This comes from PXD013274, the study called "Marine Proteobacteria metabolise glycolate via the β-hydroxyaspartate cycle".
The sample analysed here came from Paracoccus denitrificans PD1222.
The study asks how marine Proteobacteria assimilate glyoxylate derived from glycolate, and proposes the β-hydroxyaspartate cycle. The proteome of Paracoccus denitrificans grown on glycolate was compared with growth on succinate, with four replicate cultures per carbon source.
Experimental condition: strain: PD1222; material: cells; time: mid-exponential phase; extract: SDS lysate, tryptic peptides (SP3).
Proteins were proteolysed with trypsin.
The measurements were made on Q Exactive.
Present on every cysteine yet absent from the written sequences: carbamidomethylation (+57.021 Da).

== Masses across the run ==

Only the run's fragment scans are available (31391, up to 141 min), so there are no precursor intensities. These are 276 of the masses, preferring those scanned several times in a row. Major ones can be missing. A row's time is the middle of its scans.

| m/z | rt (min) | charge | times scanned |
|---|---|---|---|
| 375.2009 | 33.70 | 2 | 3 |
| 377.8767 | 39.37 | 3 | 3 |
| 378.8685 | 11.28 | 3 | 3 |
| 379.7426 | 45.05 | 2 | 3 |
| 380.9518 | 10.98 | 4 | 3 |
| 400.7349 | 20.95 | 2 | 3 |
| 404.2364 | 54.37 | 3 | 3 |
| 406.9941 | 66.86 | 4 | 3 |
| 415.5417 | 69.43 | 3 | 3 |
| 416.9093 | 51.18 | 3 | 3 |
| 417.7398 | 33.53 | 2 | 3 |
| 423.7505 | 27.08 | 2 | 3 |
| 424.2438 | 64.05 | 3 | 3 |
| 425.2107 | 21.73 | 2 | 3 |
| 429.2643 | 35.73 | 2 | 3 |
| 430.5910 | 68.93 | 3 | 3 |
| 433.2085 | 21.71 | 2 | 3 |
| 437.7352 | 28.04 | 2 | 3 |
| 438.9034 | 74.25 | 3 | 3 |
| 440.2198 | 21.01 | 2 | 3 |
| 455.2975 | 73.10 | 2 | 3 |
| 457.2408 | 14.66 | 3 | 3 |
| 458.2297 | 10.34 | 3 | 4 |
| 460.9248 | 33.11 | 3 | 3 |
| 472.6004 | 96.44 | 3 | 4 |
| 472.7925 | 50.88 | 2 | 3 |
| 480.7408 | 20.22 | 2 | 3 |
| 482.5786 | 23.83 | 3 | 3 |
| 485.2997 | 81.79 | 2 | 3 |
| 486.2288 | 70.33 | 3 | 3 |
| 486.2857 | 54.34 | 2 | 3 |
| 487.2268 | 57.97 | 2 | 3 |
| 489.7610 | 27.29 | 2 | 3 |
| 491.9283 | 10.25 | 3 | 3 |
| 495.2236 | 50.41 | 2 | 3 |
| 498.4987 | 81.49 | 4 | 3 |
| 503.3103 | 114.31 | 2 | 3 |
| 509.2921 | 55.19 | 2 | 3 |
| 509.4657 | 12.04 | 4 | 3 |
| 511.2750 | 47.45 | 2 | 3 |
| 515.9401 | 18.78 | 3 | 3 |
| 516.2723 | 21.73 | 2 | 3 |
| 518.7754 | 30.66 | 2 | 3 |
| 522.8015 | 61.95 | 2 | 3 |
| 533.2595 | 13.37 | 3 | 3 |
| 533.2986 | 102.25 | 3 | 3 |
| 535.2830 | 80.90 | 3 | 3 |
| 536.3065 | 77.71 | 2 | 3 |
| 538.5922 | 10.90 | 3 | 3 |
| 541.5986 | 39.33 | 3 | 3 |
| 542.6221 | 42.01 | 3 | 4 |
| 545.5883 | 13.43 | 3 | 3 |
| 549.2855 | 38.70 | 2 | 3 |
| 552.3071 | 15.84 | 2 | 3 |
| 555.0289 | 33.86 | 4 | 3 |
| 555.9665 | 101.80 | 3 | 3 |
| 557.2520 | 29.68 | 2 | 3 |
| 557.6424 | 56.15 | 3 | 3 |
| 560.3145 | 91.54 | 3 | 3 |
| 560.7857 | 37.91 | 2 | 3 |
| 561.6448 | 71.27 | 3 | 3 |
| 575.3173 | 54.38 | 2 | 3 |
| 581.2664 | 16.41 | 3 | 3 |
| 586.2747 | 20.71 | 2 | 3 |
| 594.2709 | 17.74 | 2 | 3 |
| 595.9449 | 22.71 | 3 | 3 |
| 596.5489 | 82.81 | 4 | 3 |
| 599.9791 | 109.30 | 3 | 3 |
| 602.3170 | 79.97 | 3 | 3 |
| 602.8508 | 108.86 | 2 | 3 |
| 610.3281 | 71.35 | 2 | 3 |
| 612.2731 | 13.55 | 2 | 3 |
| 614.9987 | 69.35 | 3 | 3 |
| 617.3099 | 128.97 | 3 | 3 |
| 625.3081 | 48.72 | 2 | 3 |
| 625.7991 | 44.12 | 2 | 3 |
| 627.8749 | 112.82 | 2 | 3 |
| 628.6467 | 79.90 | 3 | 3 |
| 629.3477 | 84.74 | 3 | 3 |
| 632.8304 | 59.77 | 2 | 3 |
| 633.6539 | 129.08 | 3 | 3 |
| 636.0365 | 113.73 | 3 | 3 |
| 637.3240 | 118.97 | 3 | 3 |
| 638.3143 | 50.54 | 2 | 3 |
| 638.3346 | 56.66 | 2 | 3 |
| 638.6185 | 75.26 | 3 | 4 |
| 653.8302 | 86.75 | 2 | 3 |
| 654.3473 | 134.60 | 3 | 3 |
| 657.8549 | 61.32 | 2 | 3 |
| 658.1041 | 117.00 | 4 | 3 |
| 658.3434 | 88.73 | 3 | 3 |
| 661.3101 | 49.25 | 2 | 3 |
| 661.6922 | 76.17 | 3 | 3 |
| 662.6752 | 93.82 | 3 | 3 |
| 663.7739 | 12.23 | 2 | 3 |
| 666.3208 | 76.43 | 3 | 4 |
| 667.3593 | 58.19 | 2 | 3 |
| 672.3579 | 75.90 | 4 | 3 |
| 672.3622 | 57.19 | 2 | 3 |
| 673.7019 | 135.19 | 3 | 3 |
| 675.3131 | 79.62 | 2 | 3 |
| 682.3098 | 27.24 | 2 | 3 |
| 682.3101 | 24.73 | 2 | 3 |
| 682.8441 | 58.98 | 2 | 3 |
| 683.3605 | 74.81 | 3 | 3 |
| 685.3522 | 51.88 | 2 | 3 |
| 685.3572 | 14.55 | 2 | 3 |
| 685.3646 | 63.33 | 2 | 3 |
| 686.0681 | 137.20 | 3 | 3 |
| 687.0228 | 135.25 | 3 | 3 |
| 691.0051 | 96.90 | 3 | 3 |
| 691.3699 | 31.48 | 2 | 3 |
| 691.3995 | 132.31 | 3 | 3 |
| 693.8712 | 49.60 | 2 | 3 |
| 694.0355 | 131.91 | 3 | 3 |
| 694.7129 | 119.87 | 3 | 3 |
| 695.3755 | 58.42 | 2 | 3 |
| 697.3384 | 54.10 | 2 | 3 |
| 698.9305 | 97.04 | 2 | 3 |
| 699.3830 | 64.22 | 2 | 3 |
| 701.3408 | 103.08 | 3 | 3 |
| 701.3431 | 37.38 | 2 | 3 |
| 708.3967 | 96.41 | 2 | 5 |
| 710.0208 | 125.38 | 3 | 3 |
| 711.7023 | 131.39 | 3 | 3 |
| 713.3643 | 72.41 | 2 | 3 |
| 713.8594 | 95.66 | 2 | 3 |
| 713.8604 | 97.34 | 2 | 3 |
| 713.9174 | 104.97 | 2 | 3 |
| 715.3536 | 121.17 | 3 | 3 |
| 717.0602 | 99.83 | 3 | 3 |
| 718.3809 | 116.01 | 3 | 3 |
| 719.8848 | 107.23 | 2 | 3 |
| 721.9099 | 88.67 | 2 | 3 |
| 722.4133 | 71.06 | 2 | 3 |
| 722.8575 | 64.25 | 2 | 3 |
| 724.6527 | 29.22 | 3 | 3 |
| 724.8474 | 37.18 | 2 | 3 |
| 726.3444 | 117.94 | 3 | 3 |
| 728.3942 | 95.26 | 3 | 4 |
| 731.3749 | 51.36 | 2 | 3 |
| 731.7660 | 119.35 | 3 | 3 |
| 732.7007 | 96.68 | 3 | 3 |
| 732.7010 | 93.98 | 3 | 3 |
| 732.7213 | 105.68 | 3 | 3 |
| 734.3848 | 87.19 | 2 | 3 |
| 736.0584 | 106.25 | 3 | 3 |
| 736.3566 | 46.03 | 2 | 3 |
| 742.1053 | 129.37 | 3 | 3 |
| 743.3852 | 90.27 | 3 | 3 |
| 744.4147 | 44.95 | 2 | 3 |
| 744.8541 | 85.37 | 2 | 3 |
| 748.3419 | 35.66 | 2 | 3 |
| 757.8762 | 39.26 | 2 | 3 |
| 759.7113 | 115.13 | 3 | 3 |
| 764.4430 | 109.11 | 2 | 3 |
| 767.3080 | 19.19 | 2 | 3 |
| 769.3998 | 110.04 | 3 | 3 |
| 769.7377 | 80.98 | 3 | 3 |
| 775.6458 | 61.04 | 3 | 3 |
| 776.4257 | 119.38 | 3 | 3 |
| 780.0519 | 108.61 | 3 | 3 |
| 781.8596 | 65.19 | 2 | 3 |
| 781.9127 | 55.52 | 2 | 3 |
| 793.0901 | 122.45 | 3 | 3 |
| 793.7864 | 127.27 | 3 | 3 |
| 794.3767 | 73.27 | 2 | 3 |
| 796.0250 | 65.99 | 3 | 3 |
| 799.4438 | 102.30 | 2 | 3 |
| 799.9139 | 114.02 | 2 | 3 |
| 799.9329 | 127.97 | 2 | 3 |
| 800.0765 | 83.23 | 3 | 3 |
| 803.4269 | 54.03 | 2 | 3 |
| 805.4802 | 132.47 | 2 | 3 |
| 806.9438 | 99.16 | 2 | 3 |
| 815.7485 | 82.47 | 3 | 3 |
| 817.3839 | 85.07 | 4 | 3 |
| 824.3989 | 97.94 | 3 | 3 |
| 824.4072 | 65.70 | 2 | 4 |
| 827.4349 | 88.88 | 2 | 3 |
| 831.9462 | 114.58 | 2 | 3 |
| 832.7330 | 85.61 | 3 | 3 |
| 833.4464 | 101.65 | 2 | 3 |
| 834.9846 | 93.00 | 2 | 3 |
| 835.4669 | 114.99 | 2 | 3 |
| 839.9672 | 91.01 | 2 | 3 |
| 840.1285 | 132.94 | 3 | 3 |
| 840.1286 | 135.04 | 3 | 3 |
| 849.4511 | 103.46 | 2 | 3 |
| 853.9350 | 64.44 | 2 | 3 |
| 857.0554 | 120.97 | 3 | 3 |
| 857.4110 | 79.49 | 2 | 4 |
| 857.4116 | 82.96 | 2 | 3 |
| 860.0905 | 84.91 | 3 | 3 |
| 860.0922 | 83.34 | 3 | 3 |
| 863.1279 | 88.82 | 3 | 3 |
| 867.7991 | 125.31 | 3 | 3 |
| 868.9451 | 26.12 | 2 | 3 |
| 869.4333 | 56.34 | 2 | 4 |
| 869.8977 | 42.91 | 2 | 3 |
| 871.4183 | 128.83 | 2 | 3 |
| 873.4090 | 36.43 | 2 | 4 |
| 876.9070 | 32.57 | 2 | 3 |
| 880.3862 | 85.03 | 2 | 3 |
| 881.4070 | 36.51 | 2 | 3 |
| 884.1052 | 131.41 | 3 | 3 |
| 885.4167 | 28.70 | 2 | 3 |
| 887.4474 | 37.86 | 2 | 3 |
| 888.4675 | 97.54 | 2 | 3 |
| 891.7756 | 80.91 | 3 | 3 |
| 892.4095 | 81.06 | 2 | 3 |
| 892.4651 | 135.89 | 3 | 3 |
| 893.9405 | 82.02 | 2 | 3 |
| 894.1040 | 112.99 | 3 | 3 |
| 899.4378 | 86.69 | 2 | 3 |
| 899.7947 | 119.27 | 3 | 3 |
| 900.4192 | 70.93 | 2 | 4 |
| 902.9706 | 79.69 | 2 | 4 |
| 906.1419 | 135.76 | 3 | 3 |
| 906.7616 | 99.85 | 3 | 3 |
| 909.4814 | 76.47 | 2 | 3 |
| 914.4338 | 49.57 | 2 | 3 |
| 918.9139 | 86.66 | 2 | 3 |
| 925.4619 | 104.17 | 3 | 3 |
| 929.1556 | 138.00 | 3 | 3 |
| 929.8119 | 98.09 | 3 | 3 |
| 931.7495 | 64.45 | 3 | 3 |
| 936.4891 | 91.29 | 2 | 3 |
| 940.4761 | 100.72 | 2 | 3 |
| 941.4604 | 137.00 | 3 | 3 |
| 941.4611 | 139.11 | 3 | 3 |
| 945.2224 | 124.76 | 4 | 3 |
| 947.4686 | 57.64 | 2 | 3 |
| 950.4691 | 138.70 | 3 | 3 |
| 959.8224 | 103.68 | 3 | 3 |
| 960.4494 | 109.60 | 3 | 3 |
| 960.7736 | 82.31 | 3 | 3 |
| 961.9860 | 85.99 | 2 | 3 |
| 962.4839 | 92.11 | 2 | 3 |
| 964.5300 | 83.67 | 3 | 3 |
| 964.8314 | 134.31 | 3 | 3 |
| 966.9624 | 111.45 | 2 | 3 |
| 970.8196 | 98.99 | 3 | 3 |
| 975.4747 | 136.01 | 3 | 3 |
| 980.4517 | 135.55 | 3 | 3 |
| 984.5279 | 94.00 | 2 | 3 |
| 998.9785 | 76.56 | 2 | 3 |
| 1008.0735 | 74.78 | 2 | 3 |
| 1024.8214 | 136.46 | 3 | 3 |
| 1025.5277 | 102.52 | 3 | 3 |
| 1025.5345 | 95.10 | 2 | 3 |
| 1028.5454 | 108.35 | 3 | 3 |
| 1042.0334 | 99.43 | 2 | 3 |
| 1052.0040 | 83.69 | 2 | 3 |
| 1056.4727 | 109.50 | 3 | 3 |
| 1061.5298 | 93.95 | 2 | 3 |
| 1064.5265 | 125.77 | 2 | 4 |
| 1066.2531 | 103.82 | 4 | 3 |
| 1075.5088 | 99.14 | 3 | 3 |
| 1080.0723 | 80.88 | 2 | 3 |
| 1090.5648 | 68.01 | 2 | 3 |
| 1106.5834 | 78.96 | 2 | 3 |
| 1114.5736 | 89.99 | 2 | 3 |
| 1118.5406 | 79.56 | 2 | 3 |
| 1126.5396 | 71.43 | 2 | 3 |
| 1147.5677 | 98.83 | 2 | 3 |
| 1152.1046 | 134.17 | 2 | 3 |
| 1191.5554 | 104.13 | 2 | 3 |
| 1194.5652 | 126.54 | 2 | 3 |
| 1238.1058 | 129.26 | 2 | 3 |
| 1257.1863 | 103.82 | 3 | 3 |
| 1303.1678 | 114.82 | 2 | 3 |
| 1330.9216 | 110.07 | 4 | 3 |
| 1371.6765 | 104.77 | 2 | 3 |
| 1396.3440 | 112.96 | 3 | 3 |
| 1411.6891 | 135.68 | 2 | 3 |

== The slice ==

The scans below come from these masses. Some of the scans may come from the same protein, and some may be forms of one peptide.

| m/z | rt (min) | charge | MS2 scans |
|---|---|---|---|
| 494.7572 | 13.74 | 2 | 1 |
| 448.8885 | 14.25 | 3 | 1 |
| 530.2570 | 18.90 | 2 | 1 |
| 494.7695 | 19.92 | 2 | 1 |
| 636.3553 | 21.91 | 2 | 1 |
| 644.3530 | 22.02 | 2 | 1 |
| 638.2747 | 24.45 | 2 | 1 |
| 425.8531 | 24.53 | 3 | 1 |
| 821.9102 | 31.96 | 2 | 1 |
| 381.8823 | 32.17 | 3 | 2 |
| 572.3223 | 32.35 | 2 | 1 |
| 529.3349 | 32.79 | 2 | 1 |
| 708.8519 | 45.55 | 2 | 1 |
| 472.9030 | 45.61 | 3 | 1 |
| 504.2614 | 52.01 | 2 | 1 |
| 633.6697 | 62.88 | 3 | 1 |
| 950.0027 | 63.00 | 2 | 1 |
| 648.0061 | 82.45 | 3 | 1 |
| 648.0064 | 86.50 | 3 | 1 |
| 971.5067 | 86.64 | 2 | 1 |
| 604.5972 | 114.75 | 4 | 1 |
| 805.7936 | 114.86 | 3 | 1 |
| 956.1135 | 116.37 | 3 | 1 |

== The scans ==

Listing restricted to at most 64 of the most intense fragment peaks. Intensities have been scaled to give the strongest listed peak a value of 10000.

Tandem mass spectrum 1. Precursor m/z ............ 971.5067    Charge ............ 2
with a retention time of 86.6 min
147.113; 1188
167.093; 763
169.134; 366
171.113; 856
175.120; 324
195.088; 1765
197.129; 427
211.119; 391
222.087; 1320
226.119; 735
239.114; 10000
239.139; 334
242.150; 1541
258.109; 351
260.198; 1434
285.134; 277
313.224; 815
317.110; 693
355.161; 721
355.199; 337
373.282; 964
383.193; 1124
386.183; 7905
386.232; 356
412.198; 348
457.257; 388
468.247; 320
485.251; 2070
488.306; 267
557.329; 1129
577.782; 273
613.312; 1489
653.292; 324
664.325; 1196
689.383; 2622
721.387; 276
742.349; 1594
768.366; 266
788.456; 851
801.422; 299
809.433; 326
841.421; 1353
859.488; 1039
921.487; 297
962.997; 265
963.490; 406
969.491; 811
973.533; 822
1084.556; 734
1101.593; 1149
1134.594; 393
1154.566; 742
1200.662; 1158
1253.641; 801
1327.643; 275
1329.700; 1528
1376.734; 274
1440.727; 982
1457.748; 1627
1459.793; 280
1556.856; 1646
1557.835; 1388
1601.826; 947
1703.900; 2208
Matched peaks:
147.113	y1
260.198	y2
373.282	y3
488.306	y4
689.383	y6
788.456	y7
859.488	y8
973.533	y9
1101.593	y10
1200.662	y11
1329.700	y12
1457.748	y13
1703.900	y15
239.114	b2
386.183	b3
485.251	b4
613.312	b5
742.349	b6
841.421	b7
969.491	b8
1154.566	b10
577.782	b10++
1253.641	b11
1084.556	y10-NH3
1440.727	y13-NH3
211.119	a2
457.257	a4
962.997	precursor-NH3++
171.113	internal AV
258.109	internal QE
285.134	internal HF
317.110	internal SND
963.490	precursor-NH3++ 13C
Peptide call: THFVQEVQNAVSNDLLK (secure)
Protein: Band 7 protein (Pden_4673, A1BB40)

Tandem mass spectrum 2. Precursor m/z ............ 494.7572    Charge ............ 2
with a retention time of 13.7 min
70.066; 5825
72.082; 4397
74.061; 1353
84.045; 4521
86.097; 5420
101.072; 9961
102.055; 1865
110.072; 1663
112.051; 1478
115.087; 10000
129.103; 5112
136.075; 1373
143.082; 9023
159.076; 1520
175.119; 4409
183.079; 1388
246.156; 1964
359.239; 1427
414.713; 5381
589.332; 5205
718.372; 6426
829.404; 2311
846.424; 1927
Matched peaks:
175.119	y1
246.156	y2
359.239	y3
589.332	y5
718.372	y6
846.424	y7
143.082	b2
829.404	y7-NH3
414.713	y7-H2O++
115.087	a2
74.061	Imm-T
84.045	Imm-E-H2O
86.097	Imm-L/I
101.072	Imm-Q
102.055	Imm-E
Peptide call: AAQETEIAR (secure)
Protein: Band 7 protein (Pden_4673, A1BB40)

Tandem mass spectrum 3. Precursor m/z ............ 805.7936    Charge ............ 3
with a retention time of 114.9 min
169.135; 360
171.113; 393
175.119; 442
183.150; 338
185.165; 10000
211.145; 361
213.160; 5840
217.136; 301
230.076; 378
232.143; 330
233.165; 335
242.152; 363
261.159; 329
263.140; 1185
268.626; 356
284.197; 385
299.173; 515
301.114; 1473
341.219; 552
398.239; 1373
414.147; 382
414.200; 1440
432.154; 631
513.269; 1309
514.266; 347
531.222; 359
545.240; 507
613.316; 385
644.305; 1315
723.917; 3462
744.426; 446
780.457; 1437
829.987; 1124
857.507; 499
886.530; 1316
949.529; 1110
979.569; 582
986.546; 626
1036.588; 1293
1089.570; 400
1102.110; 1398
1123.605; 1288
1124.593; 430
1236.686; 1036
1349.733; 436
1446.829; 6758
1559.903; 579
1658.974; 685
Matched peaks:
744.426	y6
857.507	y7
986.546	y8
1123.605	y9
1236.686	y10
1446.829	y12
723.917	y12++
1559.903	y13
780.457	y13++
1658.974	y14
829.987	y14++
886.530	y15++
1036.588	y19++
1102.110	y20++
213.160	b2
644.305	b7
185.165	a2
183.150	internal IP-CO
211.145	internal IP
230.076	internal DGG
242.152	internal GAI
284.197	internal AIV
299.173	internal GGAI
301.114	internal DGGA
341.219	internal GAIV
Peptide call: VIMDGGAIVIPLLHEIRPVNMK (secure)
Protein: Band 7 protein (Pden_4673, A1BB40)

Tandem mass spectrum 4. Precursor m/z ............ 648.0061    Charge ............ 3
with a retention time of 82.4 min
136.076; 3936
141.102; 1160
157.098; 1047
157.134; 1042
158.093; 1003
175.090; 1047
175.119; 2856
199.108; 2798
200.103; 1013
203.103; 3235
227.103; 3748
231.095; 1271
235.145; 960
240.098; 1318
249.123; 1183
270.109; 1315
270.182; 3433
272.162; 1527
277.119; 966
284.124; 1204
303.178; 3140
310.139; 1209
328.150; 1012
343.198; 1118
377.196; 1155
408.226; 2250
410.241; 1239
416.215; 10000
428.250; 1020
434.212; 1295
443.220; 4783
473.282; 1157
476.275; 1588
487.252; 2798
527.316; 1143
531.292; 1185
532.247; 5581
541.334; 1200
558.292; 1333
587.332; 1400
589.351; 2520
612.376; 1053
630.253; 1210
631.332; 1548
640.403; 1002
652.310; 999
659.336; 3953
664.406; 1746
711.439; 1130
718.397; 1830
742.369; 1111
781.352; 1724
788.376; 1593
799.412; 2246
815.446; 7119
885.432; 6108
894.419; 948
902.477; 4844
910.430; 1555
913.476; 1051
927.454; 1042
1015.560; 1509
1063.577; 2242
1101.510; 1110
Matched peaks:
175.119	y1
377.196	y3
589.351	y5
718.397	y6
815.446	y7
408.226	y7++
902.477	y8
1015.560	y9
200.103	b2
742.369	b7
927.454	b9
158.093	y1-NH3
910.430	b9-NH3
272.162	internal ALS
Peptide call: QALVNSENALSPEIVAMR (secure)
Protein: Band 7 protein (Pden_4673, A1BB40)

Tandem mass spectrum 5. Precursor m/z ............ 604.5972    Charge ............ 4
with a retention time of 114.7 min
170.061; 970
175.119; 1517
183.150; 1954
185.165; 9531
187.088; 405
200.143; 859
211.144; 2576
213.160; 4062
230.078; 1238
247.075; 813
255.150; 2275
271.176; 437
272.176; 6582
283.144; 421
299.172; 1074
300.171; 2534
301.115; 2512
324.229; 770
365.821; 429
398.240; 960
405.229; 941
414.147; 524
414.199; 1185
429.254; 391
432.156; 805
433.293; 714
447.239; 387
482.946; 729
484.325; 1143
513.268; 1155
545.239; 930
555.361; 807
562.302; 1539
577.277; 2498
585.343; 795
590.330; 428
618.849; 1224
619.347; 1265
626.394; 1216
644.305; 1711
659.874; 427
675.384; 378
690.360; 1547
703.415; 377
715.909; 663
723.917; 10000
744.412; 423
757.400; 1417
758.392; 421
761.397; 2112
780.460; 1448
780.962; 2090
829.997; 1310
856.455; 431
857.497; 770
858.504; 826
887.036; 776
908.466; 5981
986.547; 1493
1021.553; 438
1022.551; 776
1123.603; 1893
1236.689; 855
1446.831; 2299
Same neutral mass as scan 3, in a different charge state and at about the same time. Shared peaks include scan 3's y7, y8, y9, y10, y12, y12++, y13++ and y14++.
Matched peaks:
744.412	y6
857.497	y7
429.254	y7++
986.547	y8
1123.603	y9
562.302	y9++
1236.689	y10
618.849	y10++
675.384	y11++
1446.831	y12
723.917	y12++
482.946	y12+++
780.460	y13++
829.997	y14++
213.160	b2
644.305	b7
757.400	b8
856.455	b9
185.165	a2
183.150	internal IP-CO
211.144	internal IP
230.078	internal DGG
247.075	internal MD
299.172	internal GGAI
301.115	internal DGGA
324.229	internal IPL
590.330	internal PLLHE
703.415	internal PLLHEI
619.347	y10++ 13C
780.962	y13++ 13C
858.504	y7 13C
Peptide call: VIMDGGAIVIPLLHEIRPVNMK (secure)
Protein: Band 7 protein (Pden_4673, A1BB40)

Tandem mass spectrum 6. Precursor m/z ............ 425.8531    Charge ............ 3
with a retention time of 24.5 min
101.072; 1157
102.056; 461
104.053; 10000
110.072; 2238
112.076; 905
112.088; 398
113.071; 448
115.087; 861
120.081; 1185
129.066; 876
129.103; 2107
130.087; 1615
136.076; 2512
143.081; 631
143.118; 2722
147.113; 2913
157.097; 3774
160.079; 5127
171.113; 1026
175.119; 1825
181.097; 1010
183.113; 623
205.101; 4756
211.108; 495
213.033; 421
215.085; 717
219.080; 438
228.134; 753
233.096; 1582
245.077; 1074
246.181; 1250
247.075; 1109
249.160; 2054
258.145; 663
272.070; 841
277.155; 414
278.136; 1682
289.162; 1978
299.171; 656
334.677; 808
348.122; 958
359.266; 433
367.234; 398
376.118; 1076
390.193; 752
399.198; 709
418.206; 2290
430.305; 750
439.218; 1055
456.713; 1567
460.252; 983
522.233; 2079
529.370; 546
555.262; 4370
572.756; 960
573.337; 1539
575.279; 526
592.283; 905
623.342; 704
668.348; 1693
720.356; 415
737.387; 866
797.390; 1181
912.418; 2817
Matched peaks:
175.119	y1
289.162	y2
418.206	y3
555.262	y4
278.136	y4++
668.348	y5
334.677	y5++
797.390	y6
399.198	y6++
912.418	y7
456.713	y7++
522.233	y8++
572.756	y9++
233.096	b2
390.193	y6-H2O++
215.085	b2-H2O
205.101	a2
219.080	internal MD-CO
245.077	internal DE
247.075	internal MD
348.122	internal TMD
376.118	internal MDE
102.056	Imm-E
104.053	Imm-M
110.072	Imm-H
112.088	Imm-R-NH3
Peptide call: MTMDELHENR (secure)
Protein: Band 7 protein (Pden_4673, A1BB40)

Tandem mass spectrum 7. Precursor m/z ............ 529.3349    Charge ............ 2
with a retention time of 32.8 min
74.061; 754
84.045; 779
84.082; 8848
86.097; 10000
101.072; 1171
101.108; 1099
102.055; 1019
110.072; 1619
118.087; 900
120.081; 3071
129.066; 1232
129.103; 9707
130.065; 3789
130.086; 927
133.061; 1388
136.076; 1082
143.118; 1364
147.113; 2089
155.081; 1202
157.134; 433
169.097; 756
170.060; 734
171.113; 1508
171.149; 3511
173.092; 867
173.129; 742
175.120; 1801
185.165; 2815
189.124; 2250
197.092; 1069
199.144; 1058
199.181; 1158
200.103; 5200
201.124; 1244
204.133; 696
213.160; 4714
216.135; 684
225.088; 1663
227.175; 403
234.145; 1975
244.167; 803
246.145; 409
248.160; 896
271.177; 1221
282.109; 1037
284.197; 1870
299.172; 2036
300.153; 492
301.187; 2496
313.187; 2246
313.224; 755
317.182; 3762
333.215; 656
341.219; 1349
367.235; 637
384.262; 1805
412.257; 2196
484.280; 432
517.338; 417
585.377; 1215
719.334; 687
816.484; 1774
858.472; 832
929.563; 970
Matched peaks:
147.113	y1
234.145	y2
333.215	y3
517.338	y5
816.484	y8
929.563	y9
313.224	b3
129.103	y1-H2O
130.086	y1-NH3
216.135	y2-H2O
101.108	a1
84.045	Imm-E-H2O
84.082	Imm-K-NH3
86.097	Imm-L/I
102.055	Imm-E
Peptide call: KLAEVIAVSK (secure)
Protein: Band 7 protein (Pden_4673, A1BB40)

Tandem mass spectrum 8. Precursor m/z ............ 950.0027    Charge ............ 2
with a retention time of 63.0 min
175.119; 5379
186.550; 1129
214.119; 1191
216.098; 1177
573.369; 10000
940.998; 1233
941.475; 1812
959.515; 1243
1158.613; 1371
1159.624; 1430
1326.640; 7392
Matched peaks:
175.119	y1
573.369	y5
959.515	y9
1158.613	y11
214.119	b3
1326.640	b13
940.998	precursor-H2O++
1159.624	y11 13C
Peptide call: AAALREEAQAEADALTIR (probable)
Protein: Band 7 protein (Pden_4673, A1BB40)

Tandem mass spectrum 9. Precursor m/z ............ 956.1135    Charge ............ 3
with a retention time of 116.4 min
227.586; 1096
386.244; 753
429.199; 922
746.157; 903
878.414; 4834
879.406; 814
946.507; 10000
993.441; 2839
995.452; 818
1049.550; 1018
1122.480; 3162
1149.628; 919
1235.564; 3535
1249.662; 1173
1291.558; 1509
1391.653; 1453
Matched peaks:
878.414	y8
993.441	y9
1122.480	y10
1235.564	y11
1391.653	y13
429.199	b4
1291.558	b12
Peptide call: LGEELGMNFENGLAGVLEDPTETSTDK (probable)
Protein: Band 7 protein (Pden_4673, A1BB40)

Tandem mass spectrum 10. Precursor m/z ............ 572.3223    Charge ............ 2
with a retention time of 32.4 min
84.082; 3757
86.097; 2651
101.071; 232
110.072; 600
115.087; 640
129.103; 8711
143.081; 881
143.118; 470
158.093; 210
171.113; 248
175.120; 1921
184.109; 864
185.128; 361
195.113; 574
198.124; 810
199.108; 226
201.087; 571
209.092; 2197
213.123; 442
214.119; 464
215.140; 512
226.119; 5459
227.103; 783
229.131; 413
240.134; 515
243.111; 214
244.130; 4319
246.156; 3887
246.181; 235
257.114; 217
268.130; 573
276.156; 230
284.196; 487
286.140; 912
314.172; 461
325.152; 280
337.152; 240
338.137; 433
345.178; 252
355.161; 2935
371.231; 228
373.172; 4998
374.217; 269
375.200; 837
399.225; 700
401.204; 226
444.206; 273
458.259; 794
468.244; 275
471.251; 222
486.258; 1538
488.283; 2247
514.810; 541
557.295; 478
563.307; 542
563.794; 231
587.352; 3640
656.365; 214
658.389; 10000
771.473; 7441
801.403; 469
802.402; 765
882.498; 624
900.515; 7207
Matched peaks:
175.120	y1
246.156	y2
375.200	y3
488.283	y4
587.352	y5
658.389	y6
771.473	y7
900.515	y8
514.810	y9++
244.130	b2
373.172	b3
486.258	b4
557.295	b5
656.365	b6
158.093	y1-NH3
229.131	y2-NH3
882.498	y8-H2O
226.119	b2-H2O
227.103	b2-NH3
355.161	b3-H2O
468.244	b4-H2O
345.178	a3
458.259	a4
143.118	internal AV-CO
171.113	internal AV
185.128	internal IA
201.087	internal EA
284.196	internal IAV
314.172	internal EIA
371.231	internal KEI
84.082	Imm-K-NH3
86.097	Imm-L/I
Peptide call: DKEIAVIEAR (secure)
Protein: Band 7 protein (Pden_4673, A1BB40)

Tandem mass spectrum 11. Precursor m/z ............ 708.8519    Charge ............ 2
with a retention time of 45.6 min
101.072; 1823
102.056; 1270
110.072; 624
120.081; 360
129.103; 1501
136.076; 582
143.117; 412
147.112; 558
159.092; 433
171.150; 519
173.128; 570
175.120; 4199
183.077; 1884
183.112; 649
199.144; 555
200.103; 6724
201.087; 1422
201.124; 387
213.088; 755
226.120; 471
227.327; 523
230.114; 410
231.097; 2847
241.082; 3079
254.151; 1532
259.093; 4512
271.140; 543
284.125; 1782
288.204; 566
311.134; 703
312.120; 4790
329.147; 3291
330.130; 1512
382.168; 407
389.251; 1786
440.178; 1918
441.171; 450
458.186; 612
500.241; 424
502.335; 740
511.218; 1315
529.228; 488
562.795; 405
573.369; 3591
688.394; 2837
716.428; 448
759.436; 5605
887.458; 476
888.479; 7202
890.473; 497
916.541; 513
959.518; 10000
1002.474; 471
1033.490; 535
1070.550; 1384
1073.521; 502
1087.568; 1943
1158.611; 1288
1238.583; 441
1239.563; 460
Compared with scan 8, the neutral mass is about 482.30 Da lighter. Shared peaks include scan 8's y1, y5, y9 and y11.
Matched peaks:
175.120	y1
288.204	y2
389.251	y3
502.335	y4
573.369	y5
688.394	y6
759.436	y7
888.479	y8
959.518	y9
1087.568	y10
1158.611	y11
259.093	b2
330.130	b3
458.186	b4
529.228	b5
1070.550	y10-NH3
241.082	b2-H2O
312.120	b3-H2O
440.178	b4-H2O
511.218	b5-H2O
102.056	a1
231.097	a2
183.077	internal EA-H2O
200.103	internal AQ
201.087	internal EA
271.140	internal AQA
311.134	internal EAQ-H2O
329.147	internal EAQ
101.072	Imm-Q
Peptide call: EEAQAEADALTIR (secure)
Protein: Band 7 protein (Pden_4673, A1BB40)

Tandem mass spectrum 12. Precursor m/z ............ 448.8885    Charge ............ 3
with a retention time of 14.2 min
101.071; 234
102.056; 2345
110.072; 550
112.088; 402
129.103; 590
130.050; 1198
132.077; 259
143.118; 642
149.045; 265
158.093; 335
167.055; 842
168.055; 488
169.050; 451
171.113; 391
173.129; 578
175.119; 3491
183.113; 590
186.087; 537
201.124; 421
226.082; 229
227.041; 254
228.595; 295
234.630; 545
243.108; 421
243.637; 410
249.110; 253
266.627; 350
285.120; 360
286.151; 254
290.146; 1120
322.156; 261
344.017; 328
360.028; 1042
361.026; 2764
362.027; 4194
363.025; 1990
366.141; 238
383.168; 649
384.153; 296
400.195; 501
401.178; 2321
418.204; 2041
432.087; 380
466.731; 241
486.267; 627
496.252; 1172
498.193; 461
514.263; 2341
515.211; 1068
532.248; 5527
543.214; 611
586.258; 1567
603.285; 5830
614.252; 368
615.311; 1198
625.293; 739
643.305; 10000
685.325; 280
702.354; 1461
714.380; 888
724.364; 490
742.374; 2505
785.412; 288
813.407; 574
Matched peaks:
175.119	y1
290.146	y2
418.204	y3
532.248	y4
266.627	y4++
603.285	y5
702.354	y6
286.151	b2
401.178	b3
514.263	b4
643.305	b5
322.156	b5++
742.374	b6
813.407	b7
158.093	y1-NH3
400.195	y3-H2O
586.258	y5-NH3
685.325	y6-NH3
383.168	b3-H2O
384.153	b3-NH3
496.252	b4-H2O
625.293	b5-H2O
724.364	b6-H2O
102.056	a1
486.267	a4
615.311	a5
714.380	a6
785.412	a7
143.118	internal VA-CO
171.113	internal VA
186.087	internal AN
243.108	internal NQ
101.071	Imm-Q
112.088	Imm-R-NH3
Peptide call: ERDIEVANQDR (secure)
Protein: Band 7 protein (Pden_4673, A1BB40)

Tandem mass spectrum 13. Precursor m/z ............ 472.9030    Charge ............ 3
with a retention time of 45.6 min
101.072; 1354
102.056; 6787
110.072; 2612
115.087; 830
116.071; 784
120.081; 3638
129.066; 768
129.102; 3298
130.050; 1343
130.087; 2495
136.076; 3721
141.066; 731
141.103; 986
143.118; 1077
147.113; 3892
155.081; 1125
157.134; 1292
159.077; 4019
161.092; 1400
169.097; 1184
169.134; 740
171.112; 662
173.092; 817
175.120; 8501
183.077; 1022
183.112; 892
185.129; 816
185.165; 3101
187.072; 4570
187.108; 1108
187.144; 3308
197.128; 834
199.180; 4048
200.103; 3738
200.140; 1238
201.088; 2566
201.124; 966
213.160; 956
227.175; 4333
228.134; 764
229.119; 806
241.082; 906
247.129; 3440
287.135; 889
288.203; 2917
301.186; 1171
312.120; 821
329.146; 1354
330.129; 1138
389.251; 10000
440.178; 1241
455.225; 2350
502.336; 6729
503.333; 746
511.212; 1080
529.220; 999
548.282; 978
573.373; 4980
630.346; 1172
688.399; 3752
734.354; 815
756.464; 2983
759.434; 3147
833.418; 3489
The same neutral mass as scan 11, at another charge and at about the same time. The peaks in common include that scan's b5, y1, y2, y3, y4, y5, y6 and y7.
Matched peaks:
175.120	y1
288.203	y2
389.251	y3
502.336	y4
573.373	y5
688.399	y6
759.434	y7
330.129	b3
529.220	b5
241.082	b2-H2O
312.120	b3-H2O
440.178	b4-H2O
511.212	b5-H2O
102.056	a1
329.146	internal EAQ
101.072	Imm-Q
Peptide call: EEAQAEADALTIR (secure)
Protein: Band 7 protein (Pden_4673, A1BB40)

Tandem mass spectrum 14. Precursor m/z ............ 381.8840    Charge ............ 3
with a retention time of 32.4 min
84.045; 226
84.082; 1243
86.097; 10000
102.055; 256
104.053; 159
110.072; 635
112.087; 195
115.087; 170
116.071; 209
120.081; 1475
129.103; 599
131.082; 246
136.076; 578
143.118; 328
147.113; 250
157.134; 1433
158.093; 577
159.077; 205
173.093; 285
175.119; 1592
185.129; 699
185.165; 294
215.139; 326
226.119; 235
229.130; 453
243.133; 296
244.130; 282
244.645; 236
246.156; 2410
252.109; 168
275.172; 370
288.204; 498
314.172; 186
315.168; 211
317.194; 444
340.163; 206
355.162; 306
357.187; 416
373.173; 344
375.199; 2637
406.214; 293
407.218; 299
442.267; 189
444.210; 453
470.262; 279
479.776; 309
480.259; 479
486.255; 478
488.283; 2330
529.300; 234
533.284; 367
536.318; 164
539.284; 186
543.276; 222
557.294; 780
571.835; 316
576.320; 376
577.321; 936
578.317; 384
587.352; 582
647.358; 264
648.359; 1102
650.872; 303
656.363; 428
The same neutral mass as scan 10, in a different charge state and at about the same time. Recurring here: that scan's b4, b5, b6, y1, y2, y3, y4 and y5.
Matched peaks:
175.119	y1
246.156	y2
375.199	y3
488.283	y4
244.645	y4++
587.352	y5
244.130	b2
373.173	b3
486.255	b4
557.294	b5
656.363	b6
158.093	y1-NH3
229.130	y2-NH3
357.187	y3-H2O
226.119	b2-H2O
355.162	b3-H2O
539.284	b5-H2O
529.300	a5
215.139	internal EI-CO
243.133	internal EI
314.172	internal EIA
442.267	internal KEIA
84.045	Imm-E-H2O
84.082	Imm-K-NH3
86.097	Imm-L/I
102.055	Imm-E
112.087	Imm-R-NH3
Peptide call: DKEIAVIEAR (secure)
Protein: Band 7 protein (Pden_4673, A1BB40)
Probably co-isolated: LAGIMGAK/2 at m/z 380.72, with y1 147.113, b2 185.129, y3 275.172, y4 406.214, y6 576.320, y7 647.358

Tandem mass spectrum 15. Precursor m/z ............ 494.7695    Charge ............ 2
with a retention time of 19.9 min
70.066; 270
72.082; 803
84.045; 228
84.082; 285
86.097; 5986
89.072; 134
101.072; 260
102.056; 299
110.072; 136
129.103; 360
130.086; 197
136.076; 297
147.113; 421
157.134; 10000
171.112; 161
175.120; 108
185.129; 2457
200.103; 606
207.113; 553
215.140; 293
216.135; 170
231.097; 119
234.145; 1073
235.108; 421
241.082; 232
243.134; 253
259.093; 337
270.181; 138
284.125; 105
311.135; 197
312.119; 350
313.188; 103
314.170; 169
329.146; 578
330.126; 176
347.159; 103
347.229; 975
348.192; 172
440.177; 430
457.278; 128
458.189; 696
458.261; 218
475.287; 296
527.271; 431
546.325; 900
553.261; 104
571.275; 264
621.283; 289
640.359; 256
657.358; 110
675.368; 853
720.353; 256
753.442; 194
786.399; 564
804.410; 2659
Matched peaks:
147.113	y1
234.145	y2
347.229	y3
475.287	y4
546.325	y5
675.368	y6
804.410	y7
185.129	b2
314.170	b3
129.103	y1-H2O
130.086	y1-NH3
216.135	y2-H2O
457.278	y4-H2O
458.261	y4-NH3
657.358	y6-H2O
786.399	y7-H2O
157.134	a2
200.103	internal AQ
215.140	internal IE-CO
231.097	internal EE-CO
241.082	internal EE-H2O
243.134	internal IE
259.093	internal EE
311.135	internal EAQ-H2O
313.188	internal AQI
329.146	internal EAQ
458.189	internal EEAQ
84.045	Imm-E-H2O
84.082	Imm-K-NH3
86.097	Imm-L/I
101.072	Imm-Q
102.056	Imm-E
Peptide call: AIEEAQISK (secure)
Protein: Band 7 protein (Pden_4673, A1BB40)

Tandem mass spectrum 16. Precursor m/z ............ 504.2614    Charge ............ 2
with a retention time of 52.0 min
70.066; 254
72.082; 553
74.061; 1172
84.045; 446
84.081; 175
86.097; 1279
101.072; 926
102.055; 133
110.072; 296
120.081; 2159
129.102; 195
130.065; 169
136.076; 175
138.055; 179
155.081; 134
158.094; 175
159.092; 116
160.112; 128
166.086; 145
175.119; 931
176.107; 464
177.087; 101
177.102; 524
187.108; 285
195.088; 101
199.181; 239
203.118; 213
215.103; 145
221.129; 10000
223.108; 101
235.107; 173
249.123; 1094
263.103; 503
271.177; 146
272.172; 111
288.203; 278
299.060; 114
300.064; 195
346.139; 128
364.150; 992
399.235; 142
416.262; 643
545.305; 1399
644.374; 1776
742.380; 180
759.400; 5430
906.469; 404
Matched peaks:
175.119	y1
288.203	y2
416.262	y3
545.305	y4
644.374	y5
759.400	y6
906.469	y7
249.123	b2
364.150	b3
158.094	y1-NH3
271.177	y2-NH3
399.235	y3-NH3
742.380	y6-NH3
346.139	b3-H2O
74.061	a1
221.129	a2
187.108	internal DV-CO
215.103	internal DV
235.107	internal FD-CO
263.103	internal FD
72.082	Imm-V
84.045	Imm-E-H2O
86.097	Imm-L/I
101.072	Imm-Q
102.055	Imm-E
120.081	Imm-F
Peptide call: TFDVEQLR (secure)
Protein: Band 7 protein (Pden_4673, A1BB40)

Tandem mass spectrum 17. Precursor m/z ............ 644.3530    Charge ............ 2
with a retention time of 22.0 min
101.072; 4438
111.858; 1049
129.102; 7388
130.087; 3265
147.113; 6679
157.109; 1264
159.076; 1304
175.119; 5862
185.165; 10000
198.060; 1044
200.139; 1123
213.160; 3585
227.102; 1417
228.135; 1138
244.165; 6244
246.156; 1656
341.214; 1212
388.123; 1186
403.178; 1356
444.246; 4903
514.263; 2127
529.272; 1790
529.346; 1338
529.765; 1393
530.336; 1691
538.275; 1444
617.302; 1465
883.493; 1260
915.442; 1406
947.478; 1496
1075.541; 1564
Matched peaks:
147.113	y1
444.246	y4
947.478	y8
1075.541	y9
538.275	y9++
213.160	b2
341.214	b3
617.302	b5
129.102	y1-H2O
130.087	y1-NH3
883.493	y8-CH4SO
529.272	y9-H2O++
529.765	y9-NH3++
185.165	a2
200.139	internal VQ-CO
228.135	internal VQ
101.072	Imm-Q
Peptide call: IVQEM[+15.9949]VKPAEK (secure)
Protein: Band 7 protein (Pden_4673, A1BB40)

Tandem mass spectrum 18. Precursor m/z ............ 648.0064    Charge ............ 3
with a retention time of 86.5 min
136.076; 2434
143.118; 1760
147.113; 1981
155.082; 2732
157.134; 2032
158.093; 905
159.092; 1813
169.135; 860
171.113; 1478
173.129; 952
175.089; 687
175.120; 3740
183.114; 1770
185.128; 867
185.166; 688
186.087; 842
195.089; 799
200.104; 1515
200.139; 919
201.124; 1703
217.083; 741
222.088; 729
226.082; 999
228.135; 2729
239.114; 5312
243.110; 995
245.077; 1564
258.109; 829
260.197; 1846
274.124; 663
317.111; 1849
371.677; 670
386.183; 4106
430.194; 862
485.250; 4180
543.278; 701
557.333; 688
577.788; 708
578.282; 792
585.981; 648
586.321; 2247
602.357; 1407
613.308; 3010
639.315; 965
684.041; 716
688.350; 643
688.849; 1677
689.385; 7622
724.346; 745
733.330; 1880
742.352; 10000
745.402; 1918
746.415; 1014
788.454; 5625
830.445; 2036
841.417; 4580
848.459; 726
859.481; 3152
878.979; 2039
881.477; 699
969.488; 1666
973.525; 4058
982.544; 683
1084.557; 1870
The same neutral mass as scan 1, at another charge and at about the same time. Recurring here: that scan's b8, b10++, y1, y2, y6, y7, y8 and y9.
Matched peaks:
147.113	y1
260.197	y2
602.357	y5
689.385	y6
788.454	y7
859.481	y8
973.525	y9
239.114	b2
386.183	b3
485.250	b4
613.308	b5
742.352	b6
371.677	b6++
841.417	b7
969.488	b8
577.788	b10++
1084.557	y10-NH3
724.346	b6-H2O
143.118	internal AV-CO
158.093	internal NA-CO
171.113	internal AV
186.087	internal NA
200.139	internal VQ-CO
228.135	internal VQ
243.110	internal QN
258.109	internal QE
317.111	internal SND
430.194	internal SNDL
Peptide call: THFVQEVQNAVSNDLLK (secure)
Protein: Band 7 protein (Pden_4673, A1BB40)

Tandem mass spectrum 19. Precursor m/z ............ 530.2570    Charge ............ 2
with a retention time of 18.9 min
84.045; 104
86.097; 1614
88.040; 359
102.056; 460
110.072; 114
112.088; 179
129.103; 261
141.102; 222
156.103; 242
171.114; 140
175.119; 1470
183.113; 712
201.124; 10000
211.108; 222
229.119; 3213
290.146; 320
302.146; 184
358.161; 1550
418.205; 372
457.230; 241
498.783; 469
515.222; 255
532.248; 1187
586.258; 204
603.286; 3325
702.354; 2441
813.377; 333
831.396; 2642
Against scan 12, the neutral mass is about 285.14 Da lighter. The peaks in common include scan 12's y1, y2, y3, y4, y5 and y6. Shifted by that mass: that scan's b4 to 229.119 (b2 here), b5 to 358.161 (b3 here), b6 to 457.230 (b4 here).
Matched peaks:
175.119	y1
290.146	y2
418.205	y3
532.248	y4
603.286	y5
302.146	y5++
702.354	y6
831.396	y7
229.119	b2
358.161	b3
457.230	b4
515.222	y4-NH3
586.258	y5-NH3
211.108	b2-H2O
88.040	a1
201.124	a2
171.114	internal VA
84.045	Imm-E-H2O
86.097	Imm-L/I
102.056	Imm-E
112.088	Imm-R-NH3
Peptide call: DIEVANQDR (secure)
Protein: Band 7 protein (Pden_4673, A1BB40)

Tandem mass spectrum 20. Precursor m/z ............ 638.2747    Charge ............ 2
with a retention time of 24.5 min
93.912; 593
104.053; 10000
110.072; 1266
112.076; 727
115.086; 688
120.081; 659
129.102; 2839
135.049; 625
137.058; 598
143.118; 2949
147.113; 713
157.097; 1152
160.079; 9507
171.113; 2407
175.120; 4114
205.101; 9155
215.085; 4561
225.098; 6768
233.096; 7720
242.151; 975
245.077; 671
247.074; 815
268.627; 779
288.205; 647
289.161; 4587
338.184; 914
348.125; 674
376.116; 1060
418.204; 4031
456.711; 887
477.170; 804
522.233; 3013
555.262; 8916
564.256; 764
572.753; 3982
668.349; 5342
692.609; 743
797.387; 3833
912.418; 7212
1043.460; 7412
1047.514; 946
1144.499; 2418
The same neutral mass as scan 6, at another charge and at about the same time. Shared peaks include scan 6's y3, y4, y5, y6, y7, y7++, y8++ and y9++.
Matched peaks:
175.120	y1
289.161	y2
418.204	y3
555.262	y4
668.349	y5
797.387	y6
912.418	y7
456.711	y7++
1043.460	y8
522.233	y8++
1144.499	y9
572.753	y9++
233.096	b2
215.085	b2-H2O
205.101	a2
245.077	internal DE
247.074	internal MD
348.125	internal TMD
376.116	internal MDE
104.053	Imm-M
110.072	Imm-H
Peptide call: MTMDELHENR (secure)
Protein: Band 7 protein (Pden_4673, A1BB40)

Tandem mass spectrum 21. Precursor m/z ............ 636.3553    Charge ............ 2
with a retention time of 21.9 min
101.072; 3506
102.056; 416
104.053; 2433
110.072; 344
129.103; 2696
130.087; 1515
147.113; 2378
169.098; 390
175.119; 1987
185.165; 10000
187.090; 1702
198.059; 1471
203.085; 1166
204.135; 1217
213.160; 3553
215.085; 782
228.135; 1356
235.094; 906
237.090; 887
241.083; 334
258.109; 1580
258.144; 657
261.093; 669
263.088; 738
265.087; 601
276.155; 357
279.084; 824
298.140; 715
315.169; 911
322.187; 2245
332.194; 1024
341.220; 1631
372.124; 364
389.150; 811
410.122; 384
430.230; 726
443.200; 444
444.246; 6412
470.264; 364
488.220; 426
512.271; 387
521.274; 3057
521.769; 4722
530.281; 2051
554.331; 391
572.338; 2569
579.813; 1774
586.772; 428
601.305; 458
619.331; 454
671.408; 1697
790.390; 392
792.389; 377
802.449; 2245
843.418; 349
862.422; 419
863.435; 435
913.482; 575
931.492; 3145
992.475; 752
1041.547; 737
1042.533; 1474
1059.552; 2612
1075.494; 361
Relative to scan 17, this peptide measures about 16.00 Da lighter. Recurring here: that scan's b2, b3, y1 and y4. Shifted by that mass, divided by the ion's charge: scan 17's b5 to 601.305, y8 to 931.492, y9 to 1059.552, y9++ to 530.281.
Matched peaks:
147.113	y1
276.155	y2
444.246	y4
572.338	y5
671.408	y6
802.449	y7
931.492	y8
1059.552	y9
530.281	y9++
579.813	y10++
213.160	b2
341.220	b3
470.264	b4
601.305	b5
129.103	y1-H2O
130.087	y1-NH3
258.144	y2-H2O
554.331	y5-H2O
913.482	y8-H2O
1041.547	y9-H2O
1042.533	y9-NH3
521.274	y9-H2O++
521.769	y9-NH3++
185.165	a2
169.098	internal PA
228.135	internal VQ
258.109	internal QE
261.093	internal EM
298.140	internal PAE
389.150	internal QEM
488.220	internal VQEM
101.072	Imm-Q
102.056	Imm-E
104.053	Imm-M
Peptide call: IVQEMVKPAEK (secure)
Protein: Band 7 protein (Pden_4673, A1BB40)

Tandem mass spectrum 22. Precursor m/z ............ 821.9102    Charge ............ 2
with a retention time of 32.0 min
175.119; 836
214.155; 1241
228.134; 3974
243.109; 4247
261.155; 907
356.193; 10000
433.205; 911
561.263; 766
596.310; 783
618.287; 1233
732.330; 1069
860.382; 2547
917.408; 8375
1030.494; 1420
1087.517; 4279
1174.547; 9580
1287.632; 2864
Matched peaks:
261.155	y3
433.205	y5
561.263	y7
618.287	y8
732.330	y9
860.382	y11
917.408	y12
1030.494	y13
1087.517	y14
1174.547	y15
1287.632	y16
228.134	b2
356.193	b3
596.310	b6-NH3
243.109	internal NQ
Peptide call: INQISGLGGANGGAGDGGK (secure)
Protein: Band 7 protein (Pden_4673, A1BB40)

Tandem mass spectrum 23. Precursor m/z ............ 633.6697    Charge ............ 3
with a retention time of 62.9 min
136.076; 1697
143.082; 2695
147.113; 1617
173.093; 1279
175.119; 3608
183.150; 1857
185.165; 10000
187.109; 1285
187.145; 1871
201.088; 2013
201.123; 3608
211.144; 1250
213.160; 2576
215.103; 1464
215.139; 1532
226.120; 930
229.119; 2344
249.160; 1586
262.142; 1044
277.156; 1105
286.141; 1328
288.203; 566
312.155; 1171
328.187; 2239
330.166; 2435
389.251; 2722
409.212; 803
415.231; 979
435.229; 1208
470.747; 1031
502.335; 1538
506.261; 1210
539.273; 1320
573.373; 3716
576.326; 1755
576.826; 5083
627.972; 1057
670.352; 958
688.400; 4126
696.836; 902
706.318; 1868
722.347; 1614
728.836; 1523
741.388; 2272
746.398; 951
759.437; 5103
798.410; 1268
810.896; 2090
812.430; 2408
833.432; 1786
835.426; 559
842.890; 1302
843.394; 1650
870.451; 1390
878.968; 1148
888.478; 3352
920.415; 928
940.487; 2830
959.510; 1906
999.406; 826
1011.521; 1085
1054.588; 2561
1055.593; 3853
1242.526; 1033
Same neutral mass as scan 8, in a different charge state and at about the same time. Shared peaks include that scan's y1, y5 and y9.
Matched peaks:
175.119	y1
288.203	y2
389.251	y3
502.335	y4
573.373	y5
688.400	y6
759.437	y7
888.478	y8
959.510	y9
878.968	y16++
143.082	b2
741.388	b7
812.430	b8
940.487	b9
470.747	b9++
1011.521	b10
506.261	b10++
Peptide call: AAALREEAQAEADALTIR (secure)
Protein: Band 7 protein (Pden_4673, A1BB40)

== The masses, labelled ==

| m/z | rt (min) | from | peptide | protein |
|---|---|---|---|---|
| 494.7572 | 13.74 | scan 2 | AAQETEIAR | Band 7 protein (A1BB40) |
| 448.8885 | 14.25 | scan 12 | ERDIEVANQDR | Band 7 protein (A1BB40) |
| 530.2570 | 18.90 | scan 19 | DIEVANQDR | Band 7 protein (A1BB40) |
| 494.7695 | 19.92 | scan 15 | AIEEAQISK | Band 7 protein (A1BB40) |
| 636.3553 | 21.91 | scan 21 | IVQEMVKPAEK | Band 7 protein (A1BB40) |
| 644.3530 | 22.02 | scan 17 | IVQEM[+15.9949]VKPAEK | Band 7 protein (A1BB40) |
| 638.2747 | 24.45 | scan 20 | MTMDELHENR | Band 7 protein (A1BB40) |
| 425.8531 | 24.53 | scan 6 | MTMDELHENR | Band 7 protein (A1BB40) |
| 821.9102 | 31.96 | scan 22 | INQISGLGGANGGAGDGGK | Band 7 protein (A1BB40) |
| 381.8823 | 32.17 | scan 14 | DKEIAVIEAR | Band 7 protein (A1BB40) |
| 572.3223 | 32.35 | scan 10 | DKEIAVIEAR | Band 7 protein (A1BB40) |
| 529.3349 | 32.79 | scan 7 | KLAEVIAVSK | Band 7 protein (A1BB40) |
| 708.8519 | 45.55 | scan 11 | EEAQAEADALTIR | Band 7 protein (A1BB40) |
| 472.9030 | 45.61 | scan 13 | EEAQAEADALTIR | Band 7 protein (A1BB40) |
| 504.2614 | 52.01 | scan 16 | TFDVEQLR | Band 7 protein (A1BB40) |
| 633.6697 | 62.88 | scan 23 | AAALREEAQAEADALTIR | Band 7 protein (A1BB40) |
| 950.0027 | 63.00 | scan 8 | AAALREEAQAEADALTIR | Band 7 protein (A1BB40) |
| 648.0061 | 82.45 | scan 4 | QALVNSENALSPEIVAMR | Band 7 protein (A1BB40) |
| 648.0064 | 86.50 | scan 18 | THFVQEVQNAVSNDLLK | Band 7 protein (A1BB40) |
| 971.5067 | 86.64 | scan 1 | THFVQEVQNAVSNDLLK | Band 7 protein (A1BB40) |
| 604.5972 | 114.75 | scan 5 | VIMDGGAIVIPLLHEIRPVNMK | Band 7 protein (A1BB40) |
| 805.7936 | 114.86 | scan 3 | VIMDGGAIVIPLLHEIRPVNMK | Band 7 protein (A1BB40) |
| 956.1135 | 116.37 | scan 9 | LGEELGMNFENGLAGVLEDPTETSTDK | Band 7 protein (A1BB40) |

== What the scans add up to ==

- Scans 1, 2, 3, 4, 5, 6, 7, 8, 9, 10, 11, 12, 13, 14, 15, 16, 17, 18, 19, 20, 21, 22 and 23: 16 peptides of Band 7 protein (Pden_4673, A1BB40). These scans cover residues 47-68, 118-125, 143-169, 203-212, 260-268, 298-317, 361-370, 395-412, 428-445, 457-467, 473-491 and 514-540 of its 560 residues.